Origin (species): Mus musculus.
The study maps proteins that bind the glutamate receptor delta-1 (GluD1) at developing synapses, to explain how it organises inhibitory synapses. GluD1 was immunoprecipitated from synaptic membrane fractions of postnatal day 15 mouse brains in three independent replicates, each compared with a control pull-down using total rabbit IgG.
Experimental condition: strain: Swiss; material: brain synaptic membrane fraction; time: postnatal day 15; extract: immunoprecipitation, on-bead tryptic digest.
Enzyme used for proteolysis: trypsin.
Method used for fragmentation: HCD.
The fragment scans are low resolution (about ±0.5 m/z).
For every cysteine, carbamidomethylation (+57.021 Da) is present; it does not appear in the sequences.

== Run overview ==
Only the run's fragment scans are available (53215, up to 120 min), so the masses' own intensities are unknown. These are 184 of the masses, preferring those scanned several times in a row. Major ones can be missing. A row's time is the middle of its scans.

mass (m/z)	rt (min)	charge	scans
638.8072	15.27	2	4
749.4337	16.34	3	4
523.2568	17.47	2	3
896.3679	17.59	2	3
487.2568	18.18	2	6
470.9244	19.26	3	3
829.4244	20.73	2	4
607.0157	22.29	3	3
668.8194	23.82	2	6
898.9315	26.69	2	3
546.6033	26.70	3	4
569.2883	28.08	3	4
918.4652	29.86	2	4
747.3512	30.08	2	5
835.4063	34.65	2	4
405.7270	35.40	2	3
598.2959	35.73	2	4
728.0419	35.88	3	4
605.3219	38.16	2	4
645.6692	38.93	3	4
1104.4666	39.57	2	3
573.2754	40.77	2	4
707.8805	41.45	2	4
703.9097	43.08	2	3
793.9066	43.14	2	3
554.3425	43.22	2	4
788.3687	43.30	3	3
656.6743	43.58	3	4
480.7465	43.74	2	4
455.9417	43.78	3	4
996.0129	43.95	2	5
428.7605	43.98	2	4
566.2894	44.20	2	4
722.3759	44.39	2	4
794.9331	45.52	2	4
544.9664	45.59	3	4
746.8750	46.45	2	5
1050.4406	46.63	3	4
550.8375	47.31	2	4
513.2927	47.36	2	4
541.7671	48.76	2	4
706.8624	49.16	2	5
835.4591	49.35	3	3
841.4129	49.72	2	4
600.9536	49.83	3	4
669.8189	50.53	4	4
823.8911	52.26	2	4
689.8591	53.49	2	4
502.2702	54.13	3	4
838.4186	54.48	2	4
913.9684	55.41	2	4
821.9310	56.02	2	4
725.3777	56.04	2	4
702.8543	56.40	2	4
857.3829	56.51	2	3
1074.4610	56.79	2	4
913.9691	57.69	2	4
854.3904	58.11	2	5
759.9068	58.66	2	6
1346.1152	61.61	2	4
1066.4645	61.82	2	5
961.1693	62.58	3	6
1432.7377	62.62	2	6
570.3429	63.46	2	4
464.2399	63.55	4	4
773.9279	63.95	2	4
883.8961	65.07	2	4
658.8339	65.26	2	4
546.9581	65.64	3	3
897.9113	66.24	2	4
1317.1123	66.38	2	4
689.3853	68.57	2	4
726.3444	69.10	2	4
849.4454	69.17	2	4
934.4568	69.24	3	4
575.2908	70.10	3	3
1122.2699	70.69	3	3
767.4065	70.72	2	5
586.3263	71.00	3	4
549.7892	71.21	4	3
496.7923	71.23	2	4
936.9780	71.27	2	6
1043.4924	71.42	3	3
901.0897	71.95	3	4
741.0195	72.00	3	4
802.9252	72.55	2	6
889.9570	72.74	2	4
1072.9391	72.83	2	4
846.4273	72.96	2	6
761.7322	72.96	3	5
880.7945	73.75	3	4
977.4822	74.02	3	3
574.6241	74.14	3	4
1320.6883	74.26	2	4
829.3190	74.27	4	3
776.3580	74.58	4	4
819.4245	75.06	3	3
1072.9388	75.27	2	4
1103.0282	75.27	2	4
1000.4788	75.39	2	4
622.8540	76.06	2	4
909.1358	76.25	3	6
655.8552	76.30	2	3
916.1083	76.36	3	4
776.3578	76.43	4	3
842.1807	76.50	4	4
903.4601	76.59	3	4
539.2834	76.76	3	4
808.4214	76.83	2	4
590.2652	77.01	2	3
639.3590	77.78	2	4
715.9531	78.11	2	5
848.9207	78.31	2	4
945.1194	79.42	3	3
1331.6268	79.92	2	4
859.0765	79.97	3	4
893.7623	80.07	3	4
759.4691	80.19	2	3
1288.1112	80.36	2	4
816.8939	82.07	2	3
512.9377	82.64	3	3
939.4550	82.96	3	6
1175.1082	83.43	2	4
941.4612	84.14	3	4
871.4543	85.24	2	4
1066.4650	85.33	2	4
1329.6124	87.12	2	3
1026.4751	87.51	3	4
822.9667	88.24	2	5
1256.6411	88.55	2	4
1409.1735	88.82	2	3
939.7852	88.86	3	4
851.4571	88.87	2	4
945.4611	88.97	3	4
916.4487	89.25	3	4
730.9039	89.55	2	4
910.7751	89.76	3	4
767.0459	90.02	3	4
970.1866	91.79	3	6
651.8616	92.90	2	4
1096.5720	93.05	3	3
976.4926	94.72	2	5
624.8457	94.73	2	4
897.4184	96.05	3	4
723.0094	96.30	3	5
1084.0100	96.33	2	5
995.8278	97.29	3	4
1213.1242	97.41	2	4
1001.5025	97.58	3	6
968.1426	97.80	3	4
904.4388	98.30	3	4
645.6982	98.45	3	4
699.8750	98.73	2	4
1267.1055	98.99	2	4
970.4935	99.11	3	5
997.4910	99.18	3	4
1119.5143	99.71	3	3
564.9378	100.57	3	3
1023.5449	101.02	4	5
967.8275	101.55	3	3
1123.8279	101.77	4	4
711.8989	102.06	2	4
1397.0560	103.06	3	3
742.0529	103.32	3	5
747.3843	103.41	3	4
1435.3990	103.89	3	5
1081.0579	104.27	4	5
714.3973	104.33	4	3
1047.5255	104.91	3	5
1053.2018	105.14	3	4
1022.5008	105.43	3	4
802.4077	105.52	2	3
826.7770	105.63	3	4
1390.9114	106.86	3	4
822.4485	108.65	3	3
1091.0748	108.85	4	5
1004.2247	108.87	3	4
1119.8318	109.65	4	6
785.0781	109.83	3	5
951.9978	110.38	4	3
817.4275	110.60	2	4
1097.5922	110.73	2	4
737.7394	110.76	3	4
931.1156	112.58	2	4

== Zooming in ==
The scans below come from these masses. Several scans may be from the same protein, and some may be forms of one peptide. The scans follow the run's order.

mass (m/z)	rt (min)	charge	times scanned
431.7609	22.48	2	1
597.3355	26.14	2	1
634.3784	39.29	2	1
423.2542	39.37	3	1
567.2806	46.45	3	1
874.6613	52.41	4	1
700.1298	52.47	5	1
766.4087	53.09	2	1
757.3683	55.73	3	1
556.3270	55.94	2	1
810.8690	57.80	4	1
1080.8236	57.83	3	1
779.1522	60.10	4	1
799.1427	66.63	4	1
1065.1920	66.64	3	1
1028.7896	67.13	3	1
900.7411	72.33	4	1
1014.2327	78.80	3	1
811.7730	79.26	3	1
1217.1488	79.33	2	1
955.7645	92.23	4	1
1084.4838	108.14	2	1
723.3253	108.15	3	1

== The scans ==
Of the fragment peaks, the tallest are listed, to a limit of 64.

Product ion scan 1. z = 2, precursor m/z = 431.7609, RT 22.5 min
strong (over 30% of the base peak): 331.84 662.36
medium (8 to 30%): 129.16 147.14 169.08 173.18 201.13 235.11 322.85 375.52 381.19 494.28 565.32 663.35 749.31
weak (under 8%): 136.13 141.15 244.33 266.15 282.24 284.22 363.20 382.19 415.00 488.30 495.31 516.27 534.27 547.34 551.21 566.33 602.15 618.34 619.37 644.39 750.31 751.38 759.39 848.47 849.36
What it could be:
  LSPALPHK (99%)
Protein: Rho guanine nucleotide exchange factor 26 (Arhgef26, D3YYY8)
Peak annotations: {"129.16": "y1-H2O", "147.14": "y1", "173.18": "a2", "201.13": "b2", "266.15": "y2-H2O", "284.22": "y2", "331.84": "y6^2", "363.20": "y3-H2O", "375.52": "y7^2", "381.19": "y3", "382.19": "y3+i", "494.28": "y4", "495.31": "y4+i", "547.34": "y5-H2O", "565.32": "y5", "566.33": "y5+i", "644.39": "y6-H2O", "662.36": "y6", "663.35": "y6+i", "749.31": "y7"}

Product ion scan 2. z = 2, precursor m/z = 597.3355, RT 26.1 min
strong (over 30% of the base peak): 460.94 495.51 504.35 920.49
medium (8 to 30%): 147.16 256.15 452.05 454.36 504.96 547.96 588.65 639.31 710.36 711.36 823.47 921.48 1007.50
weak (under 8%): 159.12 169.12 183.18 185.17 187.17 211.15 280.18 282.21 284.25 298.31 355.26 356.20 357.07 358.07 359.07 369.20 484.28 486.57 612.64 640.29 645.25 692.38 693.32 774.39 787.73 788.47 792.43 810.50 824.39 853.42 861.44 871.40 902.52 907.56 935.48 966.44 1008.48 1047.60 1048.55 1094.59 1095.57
What it could be:
  VSSPIANGLAHK (99%)
Protein: Rho guanine nucleotide exchange factor 26 (Arhgef26, D3YYY8)
Peak annotations: {"147.16": "y1", "159.12": "a2", "169.12": "b2-H2O", "187.17": "b2", "256.15": "b3-H2O", "284.25": "y2", "355.26": "y3", "460.94": "y9^2", "484.28": "b5", "495.51": "y10-H2O^2", "504.35": "y10^2", "547.96": "y11^2", "588.65": "parent-H2O^2", "639.31": "y6", "640.29": "y6+i", "692.38": "y7-H2O", "710.36": "y7", "711.36": "y7+i", "823.47": "y8", "824.39": "y8+i", "920.49": "y9", "921.48": "y9+i", "1007.50": "y10", "1008.48": "y10+i", "1047.60": "b11", "1094.59": "y11", "1095.57": "y11+i"}

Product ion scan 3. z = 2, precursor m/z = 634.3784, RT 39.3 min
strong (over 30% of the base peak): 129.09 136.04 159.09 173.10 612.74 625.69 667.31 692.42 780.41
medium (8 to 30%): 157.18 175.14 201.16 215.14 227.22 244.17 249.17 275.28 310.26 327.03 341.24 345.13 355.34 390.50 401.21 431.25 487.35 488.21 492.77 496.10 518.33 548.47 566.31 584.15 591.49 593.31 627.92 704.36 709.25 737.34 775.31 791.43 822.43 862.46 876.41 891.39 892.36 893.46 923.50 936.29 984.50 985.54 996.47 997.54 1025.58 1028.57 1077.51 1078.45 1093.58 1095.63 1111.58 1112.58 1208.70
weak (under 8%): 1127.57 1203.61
What it could be:
  RSTPPLQLLSR (98%)
Protein: Rho guanine nucleotide exchange factor 26 (Arhgef26, D3YYY8)
Peak annotations: {"129.09": "a1", "175.14": "y1", "227.22": "b2-NH3", "244.17": "b2", "345.13": "b3", "488.21": "y4", "625.69": "parent-H2O^2", "780.41": "b7", "876.41": "b8-NH3", "923.50": "y8", "1093.58": "b10", "1111.58": "y10", "1112.58": "y10+i"}

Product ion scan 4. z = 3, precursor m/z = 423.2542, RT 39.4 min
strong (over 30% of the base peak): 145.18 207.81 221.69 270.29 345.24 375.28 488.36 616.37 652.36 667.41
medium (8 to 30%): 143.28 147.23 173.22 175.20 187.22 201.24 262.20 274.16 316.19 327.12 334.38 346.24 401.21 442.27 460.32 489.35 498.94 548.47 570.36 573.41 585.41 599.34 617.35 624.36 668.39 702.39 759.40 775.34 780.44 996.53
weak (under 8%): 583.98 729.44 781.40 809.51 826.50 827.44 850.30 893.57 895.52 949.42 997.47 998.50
Same neutral mass as scan 3, in a different charge state and at about the same time. Recurring here: that scan's b3, b7, y1 and y4.
What it could be:
  RSTPPLQLLSR (99%)
Protein: Rho guanine nucleotide exchange factor 26 (Arhgef26, D3YYY8)
Peak annotations: {"173.22": "b3^2", "175.20": "y1", "221.69": "b4^2", "262.20": "y2", "270.29": "b5^2", "327.12": "b3-H2O or b6^2", "345.24": "b3", "375.28": "y3", "442.27": "b4", "488.36": "y4", "489.35": "y4+i", "599.34": "y5-NH3", "616.37": "y5", "617.35": "y5+i", "652.36": "b6", "729.44": "y6", "780.44": "b7", "781.40": "b7+i", "826.50": "y7", "827.44": "y7+i", "893.57": "b8"}

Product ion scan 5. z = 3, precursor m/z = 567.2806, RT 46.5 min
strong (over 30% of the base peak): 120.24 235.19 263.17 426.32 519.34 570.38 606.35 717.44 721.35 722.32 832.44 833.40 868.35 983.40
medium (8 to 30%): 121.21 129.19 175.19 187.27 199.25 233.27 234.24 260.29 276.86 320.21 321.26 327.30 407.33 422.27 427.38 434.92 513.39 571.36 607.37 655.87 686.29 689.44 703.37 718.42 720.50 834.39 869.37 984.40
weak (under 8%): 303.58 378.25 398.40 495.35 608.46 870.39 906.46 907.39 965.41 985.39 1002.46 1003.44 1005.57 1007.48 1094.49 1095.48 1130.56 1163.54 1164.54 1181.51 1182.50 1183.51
What it could be:
  RAVVSGFDFDSPTSSK (99%)
Protein: Rho guanine nucleotide exchange factor 26 (Arhgef26, D3YYY8)
Peak annotations: {"120.24": "Imm-F", "129.19": "a1 or y1-H2O", "260.29": "y5^2", "303.58": "y6^2", "321.26": "y3", "327.30": "b3", "398.40": "a4", "422.27": "y4", "426.32": "b4", "427.38": "b4+i", "434.92": "y8^2", "495.35": "b5-H2O", "513.39": "b5", "519.34": "y5", "570.38": "b6", "571.36": "b6+i", "606.35": "y6", "607.37": "y6+i", "689.44": "a7", "703.37": "y7-H2O", "717.44": "b7", "718.42": "b7+i", "721.35": "y7", "722.32": "y7+i", "832.44": "b8", "833.40": "b8+i", "868.35": "y8", "869.37": "y8+i", "965.41": "y9-H2O", "983.40": "y9", "984.40": "y9+i", "1094.49": "b10", "1095.48": "b10+i", "1130.56": "y10", "1163.54": "b11-H2O", "1181.51": "b11", "1182.50": "b11+i"}

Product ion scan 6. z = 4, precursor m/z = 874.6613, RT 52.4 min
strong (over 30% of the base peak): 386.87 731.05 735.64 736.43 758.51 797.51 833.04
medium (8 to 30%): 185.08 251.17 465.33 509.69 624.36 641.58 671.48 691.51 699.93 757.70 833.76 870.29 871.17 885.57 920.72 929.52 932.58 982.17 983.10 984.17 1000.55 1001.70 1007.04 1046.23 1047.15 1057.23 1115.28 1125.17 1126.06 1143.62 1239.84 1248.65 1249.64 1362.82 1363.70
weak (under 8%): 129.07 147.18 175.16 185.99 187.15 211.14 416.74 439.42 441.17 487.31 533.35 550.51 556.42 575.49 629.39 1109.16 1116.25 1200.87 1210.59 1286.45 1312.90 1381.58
What it could be:
  VRSMVEGLGAPLGHEGEEGEVDNDMDSPGSLRR (99%)
Protein: Rho guanine nucleotide exchange factor 26 (Arhgef26, D3YYY8)
Peak annotations: {"175.16": "y1", "386.87": "y7^2", "465.33": "b9^2", "509.69": "y9^2", "556.42": "b5-NH3", "624.36": "y11^2", "758.51": "b15-H2O^2", "833.04": "y23^3", "929.52": "b9", "982.17": "y18^2", "1000.55": "b10", "1001.70": "b10+i", "1115.28": "y20^2", "1125.17": "b22^2", "1143.62": "y21^2", "1210.59": "b12", "1239.84": "b24^2 or y23-H2O^2", "1248.65": "y23^2", "1249.64": "b13-H2O", "1312.90": "y25^2", "1362.82": "b26^2 or y12"}

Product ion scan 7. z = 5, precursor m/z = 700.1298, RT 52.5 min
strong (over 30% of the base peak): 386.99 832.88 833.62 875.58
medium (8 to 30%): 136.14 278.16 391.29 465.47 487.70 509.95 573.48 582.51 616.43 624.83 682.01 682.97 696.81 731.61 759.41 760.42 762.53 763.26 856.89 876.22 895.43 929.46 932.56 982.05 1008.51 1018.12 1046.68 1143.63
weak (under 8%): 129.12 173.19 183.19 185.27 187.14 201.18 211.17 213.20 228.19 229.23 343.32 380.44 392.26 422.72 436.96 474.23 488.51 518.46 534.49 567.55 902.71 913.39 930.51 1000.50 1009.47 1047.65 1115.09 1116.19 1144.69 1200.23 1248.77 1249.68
What it could be:
  VRSMVEGLGAPLGHEGEEGEVDNDMDSPGSLRR selected as M+1 (60%)
  VRSMVEGLGAPLGHEGEEGEVDN[Deamidated]DMDSPGSLRR (20%)
The extra dalton could be deamidation or an isotope peak.
Protein: Rho guanine nucleotide exchange factor 26 (Arhgef26, D3YYY8)
Peak annotations for the first candidate: {"228.19": "a2", "380.44": "b7^2", "386.99": "y7^2", "436.96": "b8^2", "465.47": "b9^2", "474.23": "b4", "509.95": "y9^2", "567.55": "y10^2", "573.48": "b5", "682.01": "y12^2", "731.61": "y13^2", "759.41": "b7", "760.42": "b7+i", "832.88": "y23^3", "875.58": "y25^3", "929.46": "b9", "930.51": "b9+i", "982.05": "y18^2", "1008.51": "y29^3", "1018.12": "b20^2", "1046.68": "y19^2", "1115.09": "y20^2", "1143.63": "y21^2", "1200.23": "y22^2", "1248.77": "y23^2", "1249.68": "b13-H2O"}

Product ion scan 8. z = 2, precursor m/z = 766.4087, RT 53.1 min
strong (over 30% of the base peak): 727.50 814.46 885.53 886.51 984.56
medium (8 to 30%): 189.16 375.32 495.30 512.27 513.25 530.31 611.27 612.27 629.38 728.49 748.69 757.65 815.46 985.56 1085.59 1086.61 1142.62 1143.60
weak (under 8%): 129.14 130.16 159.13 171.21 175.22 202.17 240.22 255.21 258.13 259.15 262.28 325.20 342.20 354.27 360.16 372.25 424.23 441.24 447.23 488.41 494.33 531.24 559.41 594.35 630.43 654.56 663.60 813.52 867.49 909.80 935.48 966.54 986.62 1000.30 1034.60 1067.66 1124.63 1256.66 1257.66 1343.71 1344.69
What it could be:
  STSNGTVASPAALLSR (99%)
Protein: Rho guanine nucleotide exchange factor 26 (Arhgef26, D3YYY8)
Peak annotations: {"171.21": "b2-H2O", "175.22": "y1", "189.16": "b2", "258.13": "b3-H2O", "262.28": "y2", "372.25": "b4-H2O", "375.32": "y3", "447.23": "b5", "488.41": "y4", "530.31": "b6-H2O", "559.41": "y5", "727.50": "y7", "728.49": "y7+i", "757.65": "parent-H2O^2", "814.46": "y8", "815.46": "y8+i", "867.49": "y9-H2O", "885.53": "y9", "886.51": "y9+i", "966.54": "y10-H2O", "984.56": "y10", "985.56": "y10+i", "1067.66": "y11-H2O", "1085.59": "y11", "1086.61": "y11+i", "1124.63": "y12-H2O", "1142.62": "y12", "1143.60": "y12+i", "1256.66": "y13", "1257.66": "y13+i", "1343.71": "y14"}

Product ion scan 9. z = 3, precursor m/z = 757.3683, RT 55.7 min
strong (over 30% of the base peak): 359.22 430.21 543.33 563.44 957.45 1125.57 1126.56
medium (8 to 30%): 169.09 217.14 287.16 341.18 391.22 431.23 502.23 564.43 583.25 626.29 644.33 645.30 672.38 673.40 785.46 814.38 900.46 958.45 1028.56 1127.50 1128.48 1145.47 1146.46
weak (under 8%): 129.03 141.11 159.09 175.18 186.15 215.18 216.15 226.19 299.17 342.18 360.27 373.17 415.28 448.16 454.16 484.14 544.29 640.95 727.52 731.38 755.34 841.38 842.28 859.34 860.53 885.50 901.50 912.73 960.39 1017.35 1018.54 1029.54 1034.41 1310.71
What it could be:
  TDSSGPVSQTGQPAGDLELAPSR (99%)
Protein: Rho guanine nucleotide exchange factor 26 (Arhgef26, D3YYY8)
Peak annotations: {"175.18": "y1", "217.14": "b2", "341.18": "y3-H2O", "359.22": "y3", "360.27": "y3+i", "373.17": "b4-H2O", "391.22": "b4", "430.21": "y4", "431.23": "y4+i", "448.16": "b5", "543.33": "y5", "544.29": "y5+i", "563.44": "y11^2", "626.29": "b7-H2O", "644.33": "b7", "645.30": "b7+i", "672.38": "y6", "673.40": "y6+i", "731.38": "b8", "785.46": "y7", "814.38": "y16^2", "841.38": "b9-H2O", "842.28": "b9-NH3", "859.34": "b9", "900.46": "y8", "901.50": "y8+i", "957.45": "y9", "958.45": "y9+i", "960.39": "b10", "1017.35": "b11", "1018.54": "y21-H2O^2", "1028.56": "y10", "1029.54": "y10+i", "1125.57": "y11", "1126.56": "y11+i", "1145.47": "b12", "1146.46": "b12+i", "1310.71": "y13"}

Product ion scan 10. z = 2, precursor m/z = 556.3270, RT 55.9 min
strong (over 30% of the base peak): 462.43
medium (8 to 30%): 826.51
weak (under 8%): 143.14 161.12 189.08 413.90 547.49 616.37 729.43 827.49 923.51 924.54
Against scan 4, the neutral mass is about 156.10 Da lighter. Shared peaks include that scan's y5, y6 and y7. Shifted by that mass: scan 4's b3 to 189.08 (b2 here).
What it could be:
  STPPLQLLSR (90%)
Protein: Rho guanine nucleotide exchange factor 26 (Arhgef26, D3YYY8)
Peak annotations: {"161.12": "a2", "189.08": "b2", "413.90": "y7^2", "462.43": "y8^2", "547.49": "parent-H2O^2", "616.37": "y5", "729.43": "y6", "826.51": "y7", "827.49": "y7+i", "923.51": "y8", "924.54": "y8+i"}

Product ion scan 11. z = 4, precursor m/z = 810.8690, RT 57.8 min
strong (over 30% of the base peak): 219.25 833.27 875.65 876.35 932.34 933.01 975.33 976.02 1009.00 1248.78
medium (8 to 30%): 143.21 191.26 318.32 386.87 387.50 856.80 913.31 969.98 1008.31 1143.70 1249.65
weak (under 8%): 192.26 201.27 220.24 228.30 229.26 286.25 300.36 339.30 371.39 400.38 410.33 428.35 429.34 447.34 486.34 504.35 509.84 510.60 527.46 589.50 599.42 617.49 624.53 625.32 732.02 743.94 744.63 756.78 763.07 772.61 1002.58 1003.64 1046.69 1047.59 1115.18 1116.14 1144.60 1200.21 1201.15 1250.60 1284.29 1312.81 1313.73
Compared with scan 6, this peptide measures about 255.17 Da lighter. Shared peaks include that scan's y7^2, y9^2, y11^2, y20^2, y21^2, y23^2 and y25^2.
What it could be:
  SMVEGLGAPLGHEGEEGEVDNDMDSPGSLRR (99%)
Protein: Rho guanine nucleotide exchange factor 26 (Arhgef26, D3YYY8)
Peak annotations: {"191.26": "a2", "219.25": "b2", "318.32": "b3", "386.87": "y7^2", "447.34": "b4", "486.34": "b5-H2O", "504.35": "b5", "509.84": "y9^2", "599.42": "b6-H2O", "617.49": "b6", "624.53": "y11^2", "772.61": "y7", "856.80": "y24^3", "875.65": "y25^3", "913.31": "y26^3", "932.34": "y27^3", "975.33": "y28^3", "1008.31": "y29^3", "1046.69": "y19^2", "1115.18": "y20^2", "1143.70": "y21^2", "1200.21": "y22^2", "1248.78": "y23^2", "1312.81": "y25^2"}

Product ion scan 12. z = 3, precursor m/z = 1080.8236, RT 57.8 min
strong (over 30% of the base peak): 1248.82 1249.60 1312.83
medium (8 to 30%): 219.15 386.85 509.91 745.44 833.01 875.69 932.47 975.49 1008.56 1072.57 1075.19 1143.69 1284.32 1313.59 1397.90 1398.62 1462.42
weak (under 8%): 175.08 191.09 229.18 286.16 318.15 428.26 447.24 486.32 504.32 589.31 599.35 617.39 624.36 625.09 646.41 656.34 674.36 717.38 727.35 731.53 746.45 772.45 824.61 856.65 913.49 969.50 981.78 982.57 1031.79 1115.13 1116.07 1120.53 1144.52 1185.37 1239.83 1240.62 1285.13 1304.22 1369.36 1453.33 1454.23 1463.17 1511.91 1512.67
Same neutral mass as scan 11, at another charge and at about the same time. Shared peaks include that scan's y20^2, y21^2, y23^2, y25^2, y25^3, y27^3, y28^3 and y29^3.
What it could be:
  SMVEGLGAPLGHEGEEGEVDNDMDSPGSLRR (99%)
Protein: Rho guanine nucleotide exchange factor 26 (Arhgef26, D3YYY8)
Peak annotations: {"175.08": "y1", "191.09": "a2", "219.15": "b2", "318.15": "b3", "386.85": "y7^2", "447.24": "b4", "486.32": "b5-H2O", "504.32": "b5", "509.91": "y9^2", "589.31": "a6", "599.35": "b6-H2O", "617.39": "b6", "624.36": "y11^2", "656.34": "b7-H2O", "674.36": "b7", "717.38": "a8", "727.35": "b8-H2O", "731.53": "y13^2", "745.44": "b8", "746.45": "b8+i", "772.45": "y7", "833.01": "y23^3", "875.69": "y25^3", "932.47": "y27^3", "975.49": "y28^3", "1008.56": "y29^3", "1075.19": "parent-H2O^3", "1115.13": "y20^2", "1143.69": "y21^2", "1248.82": "y23^2", "1284.32": "y24^2", "1312.83": "y25^2", "1369.36": "y26^2", "1397.90": "y27^2", "1462.42": "y28^2", "1511.91": "y29^2"}

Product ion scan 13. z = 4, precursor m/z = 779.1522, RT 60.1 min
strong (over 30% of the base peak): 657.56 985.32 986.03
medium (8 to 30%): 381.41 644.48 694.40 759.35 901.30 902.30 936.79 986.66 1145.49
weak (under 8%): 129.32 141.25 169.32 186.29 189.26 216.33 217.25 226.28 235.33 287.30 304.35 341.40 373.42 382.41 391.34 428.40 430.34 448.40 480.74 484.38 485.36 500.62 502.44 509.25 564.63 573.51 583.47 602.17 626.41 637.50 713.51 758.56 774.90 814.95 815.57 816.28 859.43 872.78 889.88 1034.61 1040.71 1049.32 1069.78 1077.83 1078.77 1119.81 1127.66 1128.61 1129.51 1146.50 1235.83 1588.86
Against scan 9, this peptide measures about 843.50 Da heavier. The peaks in common include that scan's b2, b4, b5, b7, b9 and b12. Moved by the same mass, divided by the ion's charge: scan 9's y11^2 to 985.32 (y19^2 here).
What it could be:
  TDSSGPVSQTGQPAGDLELAPSRLSPALPHK (99%)
Protein: Rho guanine nucleotide exchange factor 26 (Arhgef26, D3YYY8)
Peak annotations: {"129.32": "y1-H2O", "189.26": "a2", "217.25": "b2", "304.35": "b3", "373.42": "b4-H2O", "381.41": "y3", "382.41": "y3+i", "391.34": "b4", "448.40": "b5", "602.17": "y11^2", "626.41": "b7-H2O", "637.50": "y12^2", "644.48": "b7", "694.40": "y13^2 or y20-NH3^3", "758.56": "y14^2", "774.90": "parent-H2O^4", "859.43": "b9", "872.78": "y16^2", "901.30": "y17^2", "936.79": "y18^2", "985.32": "y19^2", "1077.83": "y21^2", "1127.66": "b12-H2O", "1145.49": "b12", "1146.50": "b12+i"}

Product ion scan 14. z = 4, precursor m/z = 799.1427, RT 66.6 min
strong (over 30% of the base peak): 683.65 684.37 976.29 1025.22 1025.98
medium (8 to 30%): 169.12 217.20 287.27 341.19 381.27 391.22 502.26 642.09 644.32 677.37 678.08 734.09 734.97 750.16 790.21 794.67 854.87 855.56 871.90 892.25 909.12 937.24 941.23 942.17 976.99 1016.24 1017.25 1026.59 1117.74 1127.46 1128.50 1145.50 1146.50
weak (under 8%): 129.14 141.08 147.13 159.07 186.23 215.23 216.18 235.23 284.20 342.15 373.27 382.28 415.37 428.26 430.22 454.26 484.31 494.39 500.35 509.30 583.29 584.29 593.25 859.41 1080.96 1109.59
Against scan 13, the neutral mass is about 79.96 Da heavier. Recurring here: that scan's b2, b4, b7, b9, b12 and y3. Shifted by that mass, divided by the ion's charge: scan 13's y11^2 to 642.09, y17^2 to 941.23, y18^2 to 976.99, y19^2 to 1025.22.
What it could be:
  TDSSGPVSQTGQPAGDLELAPSRLS[Phospho]PALPHK (75%)
  TDSSGPVSQTGQPAGDLELAPS[Phospho]RLSPALPHK (15%)
The fragments leave the site open.
Protein: Rho guanine nucleotide exchange factor 26 (Arhgef26, D3YYY8)
Peak annotations for the first candidate: {"129.14": "y1-H2O", "147.13": "y1", "217.20": "b2", "284.20": "y2", "381.27": "y3", "382.28": "y3+i", "391.22": "b4", "415.37": "y7^2", "494.39": "y4", "642.09": "y11^2", "644.32": "b7", "683.65": "y19^3", "734.09": "y13^2", "794.67": "parent-H2O^4", "854.87": "y15^2", "859.41": "b9", "892.25": "y17-H3PO4^2", "941.23": "y17^2", "976.99": "y18^2", "1016.24": "y19-H2O^2", "1025.22": "y19^2", "1117.74": "y21^2 or b23-H2O^2", "1127.46": "b12-H2O", "1128.50": "b12-NH3", "1145.50": "b12", "1146.50": "b12+i"}

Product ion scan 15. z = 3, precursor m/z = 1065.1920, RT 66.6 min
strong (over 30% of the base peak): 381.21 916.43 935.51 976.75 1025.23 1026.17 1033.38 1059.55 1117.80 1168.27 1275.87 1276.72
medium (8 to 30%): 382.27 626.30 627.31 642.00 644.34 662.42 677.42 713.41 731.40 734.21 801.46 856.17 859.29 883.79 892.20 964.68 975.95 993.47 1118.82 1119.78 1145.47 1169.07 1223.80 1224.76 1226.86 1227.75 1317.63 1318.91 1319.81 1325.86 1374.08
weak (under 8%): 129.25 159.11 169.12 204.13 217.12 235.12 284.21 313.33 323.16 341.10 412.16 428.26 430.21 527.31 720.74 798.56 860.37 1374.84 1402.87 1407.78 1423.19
Compared with scan 13, the neutral mass is about 79.97 Da heavier. Recurring here: scan 13's b2, b7, b9, b12 and y3. Shifted by that mass, divided by the ion's charge: scan 13's y11^2 to 642.00, y14^2 to 798.56, y18^2 to 976.75, y19^2 to 1025.23, y21^2 to 1117.80.
What it could be:
  TDSSGPVSQTGQPAGDLELAPSRLS[Phospho]PALPHK (80%)
  TDSSGPVSQTGQPAGDLELAPS[Phospho]RLSPALPHK (15%)
The fragments leave the site open.
Protein: Rho guanine nucleotide exchange factor 26 (Arhgef26, D3YYY8)
Peak annotations for the first candidate: {"129.25": "y1-H2O", "217.12": "b2", "284.21": "y2", "381.21": "y3", "382.27": "y3+i", "527.31": "b6-H2O", "626.30": "b7-H2O", "642.00": "y11^2", "644.34": "b7", "662.42": "y6", "713.41": "b8-H2O", "731.40": "b8 or y7-H3PO4", "734.21": "y13^2 or b16-H2O^2", "798.56": "y14^2", "859.29": "b9", "883.79": "y26-H3PO4^3 or y25^3", "892.20": "y17-H3PO4^2", "916.43": "y26^3", "935.51": "y27^3", "976.75": "y18^2", "993.47": "y29^3", "1025.23": "y19^2", "1059.55": "parent-H2O^3", "1117.80": "y21^2", "1145.47": "b12", "1168.27": "y22^2", "1226.86": "y24-H3PO4^2", "1275.87": "y24^2", "1374.08": "y26^2"}

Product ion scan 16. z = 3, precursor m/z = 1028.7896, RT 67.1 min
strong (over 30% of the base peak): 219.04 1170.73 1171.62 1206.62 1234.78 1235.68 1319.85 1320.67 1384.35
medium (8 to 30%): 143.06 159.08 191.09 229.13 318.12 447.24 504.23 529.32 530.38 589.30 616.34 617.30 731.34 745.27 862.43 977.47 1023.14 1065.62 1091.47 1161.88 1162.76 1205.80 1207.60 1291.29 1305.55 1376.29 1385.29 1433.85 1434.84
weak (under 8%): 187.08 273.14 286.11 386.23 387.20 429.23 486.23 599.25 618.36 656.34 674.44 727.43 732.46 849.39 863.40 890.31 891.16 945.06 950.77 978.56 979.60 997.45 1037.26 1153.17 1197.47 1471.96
Against scan 11, this peptide measures about 156.10 Da lighter. Recurring here: that scan's b2, b3, b4 and b5. Shifted by that mass, divided by the ion's charge: scan 11's y7 to 616.34 (y6 here), y20^2 to 1037.26 (y19^2 here), y21^2 to 1065.62 (y20^2 here), y23^2 to 1170.73 (y22^2 here), y25^2 to 1234.78 (y24^2 here).
What it could be:
  SMVEGLGAPLGHEGEEGEVDNDMDSPGSLR (99%)
Protein: Rho guanine nucleotide exchange factor 26 (Arhgef26, D3YYY8)
Peak annotations: {"191.09": "a2", "219.04": "b2", "318.12": "b3", "429.23": "b4-H2O", "447.24": "b4", "486.23": "b5-H2O", "504.23": "b5", "529.32": "y5", "589.30": "a6", "616.34": "y6", "656.34": "b7-H2O", "674.44": "b7", "727.43": "b8-H2O", "731.34": "y7", "732.46": "y7+i", "745.27": "b8", "862.43": "y8", "863.40": "y8+i", "890.31": "b18^2", "977.47": "y9", "978.56": "y9+i", "997.45": "b20^2", "1023.14": "parent-H2O^3", "1037.26": "y19^2", "1065.62": "y20^2", "1091.47": "y10", "1170.73": "y22^2", "1205.80": "y23^2", "1234.78": "y24^2", "1291.29": "y25^2", "1305.55": "y12", "1319.85": "y26^2", "1384.35": "y27^2", "1433.85": "y28^2"}

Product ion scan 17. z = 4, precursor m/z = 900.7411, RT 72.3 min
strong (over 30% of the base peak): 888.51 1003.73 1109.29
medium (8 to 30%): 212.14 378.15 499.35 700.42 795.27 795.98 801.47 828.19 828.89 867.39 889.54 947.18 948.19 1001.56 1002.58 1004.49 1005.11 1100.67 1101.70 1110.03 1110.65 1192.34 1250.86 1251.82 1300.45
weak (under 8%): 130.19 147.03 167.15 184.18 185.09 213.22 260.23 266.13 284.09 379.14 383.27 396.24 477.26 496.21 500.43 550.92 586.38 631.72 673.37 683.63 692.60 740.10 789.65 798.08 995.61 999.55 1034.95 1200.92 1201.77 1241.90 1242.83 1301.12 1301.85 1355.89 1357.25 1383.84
What it could be:
  SSEQKLPLQRLPSQGNELPNPSVVLSTNSPAALK (90%)
Protein: Rho guanine nucleotide exchange factor 26 (Arhgef26, D3YYY8)
Peak annotations: {"130.19": "y1-NH3", "260.23": "y2", "499.35": "y5", "500.43": "y5+i", "550.92": "y11^2", "586.38": "y6", "673.37": "b6", "692.60": "y14^2", "700.42": "y7", "798.08": "y16^2", "801.47": "y8", "867.39": "b24^3", "888.51": "y9", "889.54": "y9+i", "947.18": "b17^2", "1001.56": "y10", "1002.58": "y10+i", "1003.73": "b18^2", "1100.67": "y11", "1101.70": "y11+i", "1109.29": "b20^2", "1192.34": "b22-H2O^2", "1250.86": "b23^2", "1300.45": "b24^2", "1383.84": "y14"}

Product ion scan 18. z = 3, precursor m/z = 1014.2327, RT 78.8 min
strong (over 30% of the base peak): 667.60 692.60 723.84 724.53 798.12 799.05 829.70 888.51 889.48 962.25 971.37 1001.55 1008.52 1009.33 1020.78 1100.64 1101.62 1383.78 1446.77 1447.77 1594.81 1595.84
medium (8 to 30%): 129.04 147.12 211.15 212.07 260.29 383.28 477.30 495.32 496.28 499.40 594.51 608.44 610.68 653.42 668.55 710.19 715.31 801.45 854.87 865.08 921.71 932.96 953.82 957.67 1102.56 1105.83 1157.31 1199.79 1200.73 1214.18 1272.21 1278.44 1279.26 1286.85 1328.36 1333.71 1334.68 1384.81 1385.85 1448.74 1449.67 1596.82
Relative to scan 17, this peptide measures about 559.26 Da lighter. The peaks in common include scan 17's y5, y8, y9, y10, y11, y14, y14^2 and y16^2. Moved by the same mass, divided by the ion's charge: that scan's b17^2 to 667.60 (b12^2 here), b18^2 to 723.84 (b13^2 here), b20^2 to 829.70 (b15^2 here), b23^2 to 971.37 (b18^2 here), b24^2 to 1020.78 (b19^2 here).
What it could be:
  LPLQRLPSQGNELPNPSVVLSTNSPAALK (99%)
Protein: Rho guanine nucleotide exchange factor 26 (Arhgef26, D3YYY8)
Peak annotations: {"147.12": "y1", "211.15": "b2", "260.29": "y2", "499.40": "y5", "608.44": "b5", "667.60": "b12^2", "692.60": "y14^2", "723.84": "b13^2", "798.12": "y16^2", "801.45": "y8", "829.70": "b15^2", "854.87": "y17^2", "888.51": "y9", "889.48": "y9+i", "921.71": "b17^2", "962.25": "b18-H2O^2", "971.37": "b18^2", "1001.55": "y10", "1008.52": "parent-H2O^3", "1020.78": "b19^2", "1100.64": "y11", "1101.62": "y11+i", "1199.79": "y12", "1200.73": "y12+i", "1286.85": "y13 or y25-NH3^2", "1333.71": "b12", "1334.68": "b12+i", "1383.78": "y14", "1384.81": "y14+i", "1446.77": "b13", "1594.81": "y16", "1595.84": "y16+i"}

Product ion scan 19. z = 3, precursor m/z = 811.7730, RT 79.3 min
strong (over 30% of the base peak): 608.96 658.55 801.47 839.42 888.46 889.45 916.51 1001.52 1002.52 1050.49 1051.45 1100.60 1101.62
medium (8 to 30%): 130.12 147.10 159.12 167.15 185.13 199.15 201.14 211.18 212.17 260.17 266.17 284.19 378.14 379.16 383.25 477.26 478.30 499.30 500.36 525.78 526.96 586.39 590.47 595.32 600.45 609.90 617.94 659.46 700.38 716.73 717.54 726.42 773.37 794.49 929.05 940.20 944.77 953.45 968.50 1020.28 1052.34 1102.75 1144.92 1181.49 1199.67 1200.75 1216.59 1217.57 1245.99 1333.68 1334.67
Against scan 18, this peptide measures about 607.38 Da lighter. The peaks in common include scan 18's y1, y2, y5, y8, y9, y10, y11 and y12. Moved by the same mass, divided by the ion's charge: scan 18's b12 to 726.42 (b7 here), b13 to 839.42 (b8 here), b17^2 to 617.94 (b12^2 here), b19^2 to 716.73 (b14^2 here).
What it could be:
  LPSQGNELPNPSVVLSTNSPAALK (99%)
Protein: Rho guanine nucleotide exchange factor 26 (Arhgef26, D3YYY8)
Peak annotations: {"130.12": "y1-NH3", "147.10": "y1", "211.18": "b2", "260.17": "y2", "499.30": "y5", "586.39": "y6", "600.45": "y12^2", "608.96": "b12-H2O^2", "617.94": "b12^2", "658.55": "b13-H2O^2", "700.38": "y7", "716.73": "b14^2", "726.42": "b7", "773.37": "b15^2", "801.47": "y8", "839.42": "b8", "888.46": "y9", "889.45": "y9+i", "1001.52": "y10", "1002.52": "y10+i", "1050.49": "b10", "1051.45": "b10+i", "1100.60": "y11", "1101.62": "y11+i", "1199.67": "y12", "1200.75": "y12+i", "1216.59": "b12-H2O", "1217.57": "b12-H2O+i", "1333.68": "b13", "1334.67": "b13+i"}

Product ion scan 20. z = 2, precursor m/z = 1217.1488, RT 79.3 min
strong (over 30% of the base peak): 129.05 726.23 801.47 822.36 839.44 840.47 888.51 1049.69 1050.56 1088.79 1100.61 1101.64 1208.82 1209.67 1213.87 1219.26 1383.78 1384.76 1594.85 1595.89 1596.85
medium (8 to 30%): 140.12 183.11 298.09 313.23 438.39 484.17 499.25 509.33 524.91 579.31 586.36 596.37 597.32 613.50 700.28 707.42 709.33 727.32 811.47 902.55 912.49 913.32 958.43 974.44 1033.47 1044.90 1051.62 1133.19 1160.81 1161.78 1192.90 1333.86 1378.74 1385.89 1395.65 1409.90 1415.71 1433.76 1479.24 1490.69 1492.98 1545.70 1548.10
The same neutral mass as scan 19, at another charge and at about the same time. The peaks in common include scan 19's b8, b10, y5, y6, y7, y8, y9 and y11.
What it could be:
  LPSQGNELPNPSVVLSTNSPAALK (99%)
Protein: Rho guanine nucleotide exchange factor 26 (Arhgef26, D3YYY8)
Peak annotations: {"129.05": "y1-H2O", "183.11": "a2", "298.09": "b3", "313.23": "y3-H2O", "499.25": "y5", "579.31": "b6-H2O", "586.36": "y6", "597.32": "b6", "700.28": "y7", "709.33": "b7-NH3", "726.23": "b7", "727.32": "b7+i", "801.47": "y8", "811.47": "a8", "822.36": "b8-NH3", "839.44": "b8", "840.47": "b8+i", "888.51": "y9", "1033.47": "b10-NH3", "1050.56": "b10", "1051.62": "b10+i", "1100.61": "y11", "1160.81": "y23^2", "1383.78": "y14", "1415.71": "b14-NH3", "1545.70": "b15", "1594.85": "y16", "1595.89": "y16+i"}

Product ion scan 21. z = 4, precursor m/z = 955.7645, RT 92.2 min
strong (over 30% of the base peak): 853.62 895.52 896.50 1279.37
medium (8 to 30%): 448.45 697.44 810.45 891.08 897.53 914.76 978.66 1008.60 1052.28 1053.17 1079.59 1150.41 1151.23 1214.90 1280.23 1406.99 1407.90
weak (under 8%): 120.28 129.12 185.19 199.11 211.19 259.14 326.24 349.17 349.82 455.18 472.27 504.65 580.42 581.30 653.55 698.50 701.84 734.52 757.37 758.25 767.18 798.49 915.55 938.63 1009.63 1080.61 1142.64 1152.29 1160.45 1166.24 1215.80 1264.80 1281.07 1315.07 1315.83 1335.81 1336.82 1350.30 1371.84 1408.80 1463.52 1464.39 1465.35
What it could be:
  SKPRPQSYQSPSGLLITDFPVEELAALPTPQTPVR (90%)
Protein: Rho guanine nucleotide exchange factor 26 (Arhgef26, D3YYY8)
Peak annotations: {"199.11": "b2-NH3", "349.17": "y6^2", "448.45": "y8^2", "455.18": "y4-NH3", "472.27": "y4", "580.42": "b10^2", "697.44": "y6", "698.50": "y6+i", "757.37": "b14^2", "798.49": "y7", "810.45": "b22^3", "891.08": "b24^3", "895.52": "y8", "896.50": "y8+i", "914.76": "b25^3", "978.66": "b18^2", "1008.60": "y9", "1009.63": "y9+i", "1052.28": "b19^2", "1079.59": "y10", "1080.61": "y10+i", "1142.64": "b10-NH3", "1150.41": "b21^2", "1214.90": "b22^2", "1279.37": "b23^2", "1335.81": "b24^2", "1406.99": "b26^2", "1463.52": "b27^2"}

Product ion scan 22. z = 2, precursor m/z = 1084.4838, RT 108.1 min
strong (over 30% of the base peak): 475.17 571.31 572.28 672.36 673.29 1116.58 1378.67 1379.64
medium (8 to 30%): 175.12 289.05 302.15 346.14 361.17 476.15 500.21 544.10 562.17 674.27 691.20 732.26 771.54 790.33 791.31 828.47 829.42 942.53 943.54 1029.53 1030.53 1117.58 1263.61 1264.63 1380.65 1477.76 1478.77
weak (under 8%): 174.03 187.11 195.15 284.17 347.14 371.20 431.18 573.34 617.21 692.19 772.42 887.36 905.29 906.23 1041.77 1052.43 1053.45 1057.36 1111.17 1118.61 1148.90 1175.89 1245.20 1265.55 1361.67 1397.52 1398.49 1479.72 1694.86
What it could be:
  [Acetyl]-MDGESEVDFSSNGVTPLWR (99%)
Protein: Rho guanine nucleotide exchange factor 26 (Arhgef26, D3YYY8)
Peak annotations: {"174.03": "b1", "175.12": "y1", "289.05": "b2", "346.14": "b3", "361.17": "y2", "475.17": "b4", "476.15": "b4+i", "544.10": "b5-H2O", "562.17": "b5", "571.31": "y4", "572.28": "y4+i", "672.36": "y5", "691.20": "b6", "692.19": "b6+i", "771.54": "y6", "790.33": "b7", "791.31": "b7+i", "828.47": "y7", "829.42": "y7+i", "887.36": "b8-H2O", "905.29": "b8", "906.23": "b8+i", "942.53": "y8", "1029.53": "y9", "1030.53": "y9+i", "1052.43": "b9", "1116.58": "y10", "1117.58": "y10+i", "1263.61": "y11", "1264.63": "y11+i", "1361.67": "y12-NH3", "1378.67": "y12", "1379.64": "y12+i", "1397.52": "b13", "1398.49": "b13+i", "1477.76": "y13", "1478.77": "y13+i", "1694.86": "b16"}

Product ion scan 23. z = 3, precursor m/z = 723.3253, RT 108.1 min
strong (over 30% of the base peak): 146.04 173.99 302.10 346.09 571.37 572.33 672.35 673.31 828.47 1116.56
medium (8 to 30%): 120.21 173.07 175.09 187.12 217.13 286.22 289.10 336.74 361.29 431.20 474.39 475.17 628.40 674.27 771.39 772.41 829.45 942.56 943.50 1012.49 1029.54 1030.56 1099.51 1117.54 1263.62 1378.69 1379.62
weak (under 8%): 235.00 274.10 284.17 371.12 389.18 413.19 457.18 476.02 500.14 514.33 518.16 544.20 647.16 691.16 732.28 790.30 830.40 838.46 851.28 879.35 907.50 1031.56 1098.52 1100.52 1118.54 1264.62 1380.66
Same neutral mass as scan 22, in a different charge state and at about the same time. The peaks in common include that scan's y5, y6, y7, y8, y9, y10, y11 and y12.
What it could be:
  [Acetyl]-MDGESEVDFSSNGVTPLWR (99%)
Protein: Rho guanine nucleotide exchange factor 26 (Arhgef26, D3YYY8)
Peak annotations: {"120.21": "Imm-F", "146.04": "a1", "173.99": "b1", "175.09": "y1", "286.22": "y4^2", "289.10": "b2", "336.74": "y5^2", "346.09": "b3", "361.29": "y2", "474.39": "y3", "475.17": "b4", "476.02": "b4+i", "544.20": "b5-H2O", "571.37": "y4", "572.33": "y4+i", "672.35": "y5", "673.31": "y5+i", "691.16": "b6", "771.39": "y6", "772.41": "y6+i", "790.30": "b7", "828.47": "y7", "829.45": "y7+i", "838.46": "y15-H2O^2", "942.56": "y8", "943.50": "y8+i", "1012.49": "y9-NH3", "1029.54": "y9", "1030.56": "y9+i", "1098.52": "y10-H2O", "1099.51": "y10-NH3", "1100.52": "y10-NH3+i", "1116.56": "y10", "1117.54": "y10+i", "1263.62": "y11", "1264.62": "y11+i", "1378.69": "y12", "1379.62": "y12+i"}

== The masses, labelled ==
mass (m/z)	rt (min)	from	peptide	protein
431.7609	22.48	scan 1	LSPALPHK	Arhgef26
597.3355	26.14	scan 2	VSSPIANGLAHK	Arhgef26
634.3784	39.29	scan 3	RSTPPLQLLSR	Arhgef26
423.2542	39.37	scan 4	RSTPPLQLLSR	Arhgef26
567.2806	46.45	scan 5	RAVVSGFDFDSPTSSK	Arhgef26
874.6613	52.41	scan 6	VRSMVEGLGAPLGHEGEEGEVDNDMDSPGSLRR	Arhgef26
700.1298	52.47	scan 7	VRSMVEGLGAPLGHEGEEGEVDNDMDSPGSLRR selected as M+1 (uncertain)	Arhgef26
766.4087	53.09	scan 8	STSNGTVASPAALLSR	Arhgef26
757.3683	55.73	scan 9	TDSSGPVSQTGQPAGDLELAPSR	Arhgef26
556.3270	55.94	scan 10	STPPLQLLSR	Arhgef26
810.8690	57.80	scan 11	SMVEGLGAPLGHEGEEGEVDNDMDSPGSLRR	Arhgef26
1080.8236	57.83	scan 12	SMVEGLGAPLGHEGEEGEVDNDMDSPGSLRR	Arhgef26
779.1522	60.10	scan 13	TDSSGPVSQTGQPAGDLELAPSRLSPALPHK	Arhgef26
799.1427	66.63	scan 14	TDSSGPVSQTGQPAGDLELAPSRLS[Phospho]PALPHK (site uncertain)	Arhgef26
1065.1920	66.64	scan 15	TDSSGPVSQTGQPAGDLELAPSRLS[Phospho]PALPHK (site uncertain)	Arhgef26
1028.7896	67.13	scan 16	SMVEGLGAPLGHEGEEGEVDNDMDSPGSLR	Arhgef26
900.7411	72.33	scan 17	SSEQKLPLQRLPSQGNELPNPSVVLSTNSPAALK	Arhgef26
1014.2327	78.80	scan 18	LPLQRLPSQGNELPNPSVVLSTNSPAALK	Arhgef26
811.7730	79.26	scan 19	LPSQGNELPNPSVVLSTNSPAALK	Arhgef26
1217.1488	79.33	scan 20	LPSQGNELPNPSVVLSTNSPAALK	Arhgef26
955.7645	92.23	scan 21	SKPRPQSYQSPSGLLITDFPVEELAALPTPQTPVR	Arhgef26
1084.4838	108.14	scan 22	[Acetyl]-MDGESEVDFSSNGVTPLWR	Arhgef26
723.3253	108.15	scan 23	[Acetyl]-MDGESEVDFSSNGVTPLWR	Arhgef26

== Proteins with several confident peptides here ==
- Scans 1, 2, 3, 4, 5, 6, 7, 8, 9, 10, 11, 12, 13, 14, 15, 16, 17, 18, 19, 20, 21, 22 and 23: 16 peptides of Rho guanine nucleotide exchange factor 26 (Arhgef26, D3YYY8). These scans cover residues 1-19, 21-66, 126-141, 166-242, 276-308 and 317-332 of its 869 residues.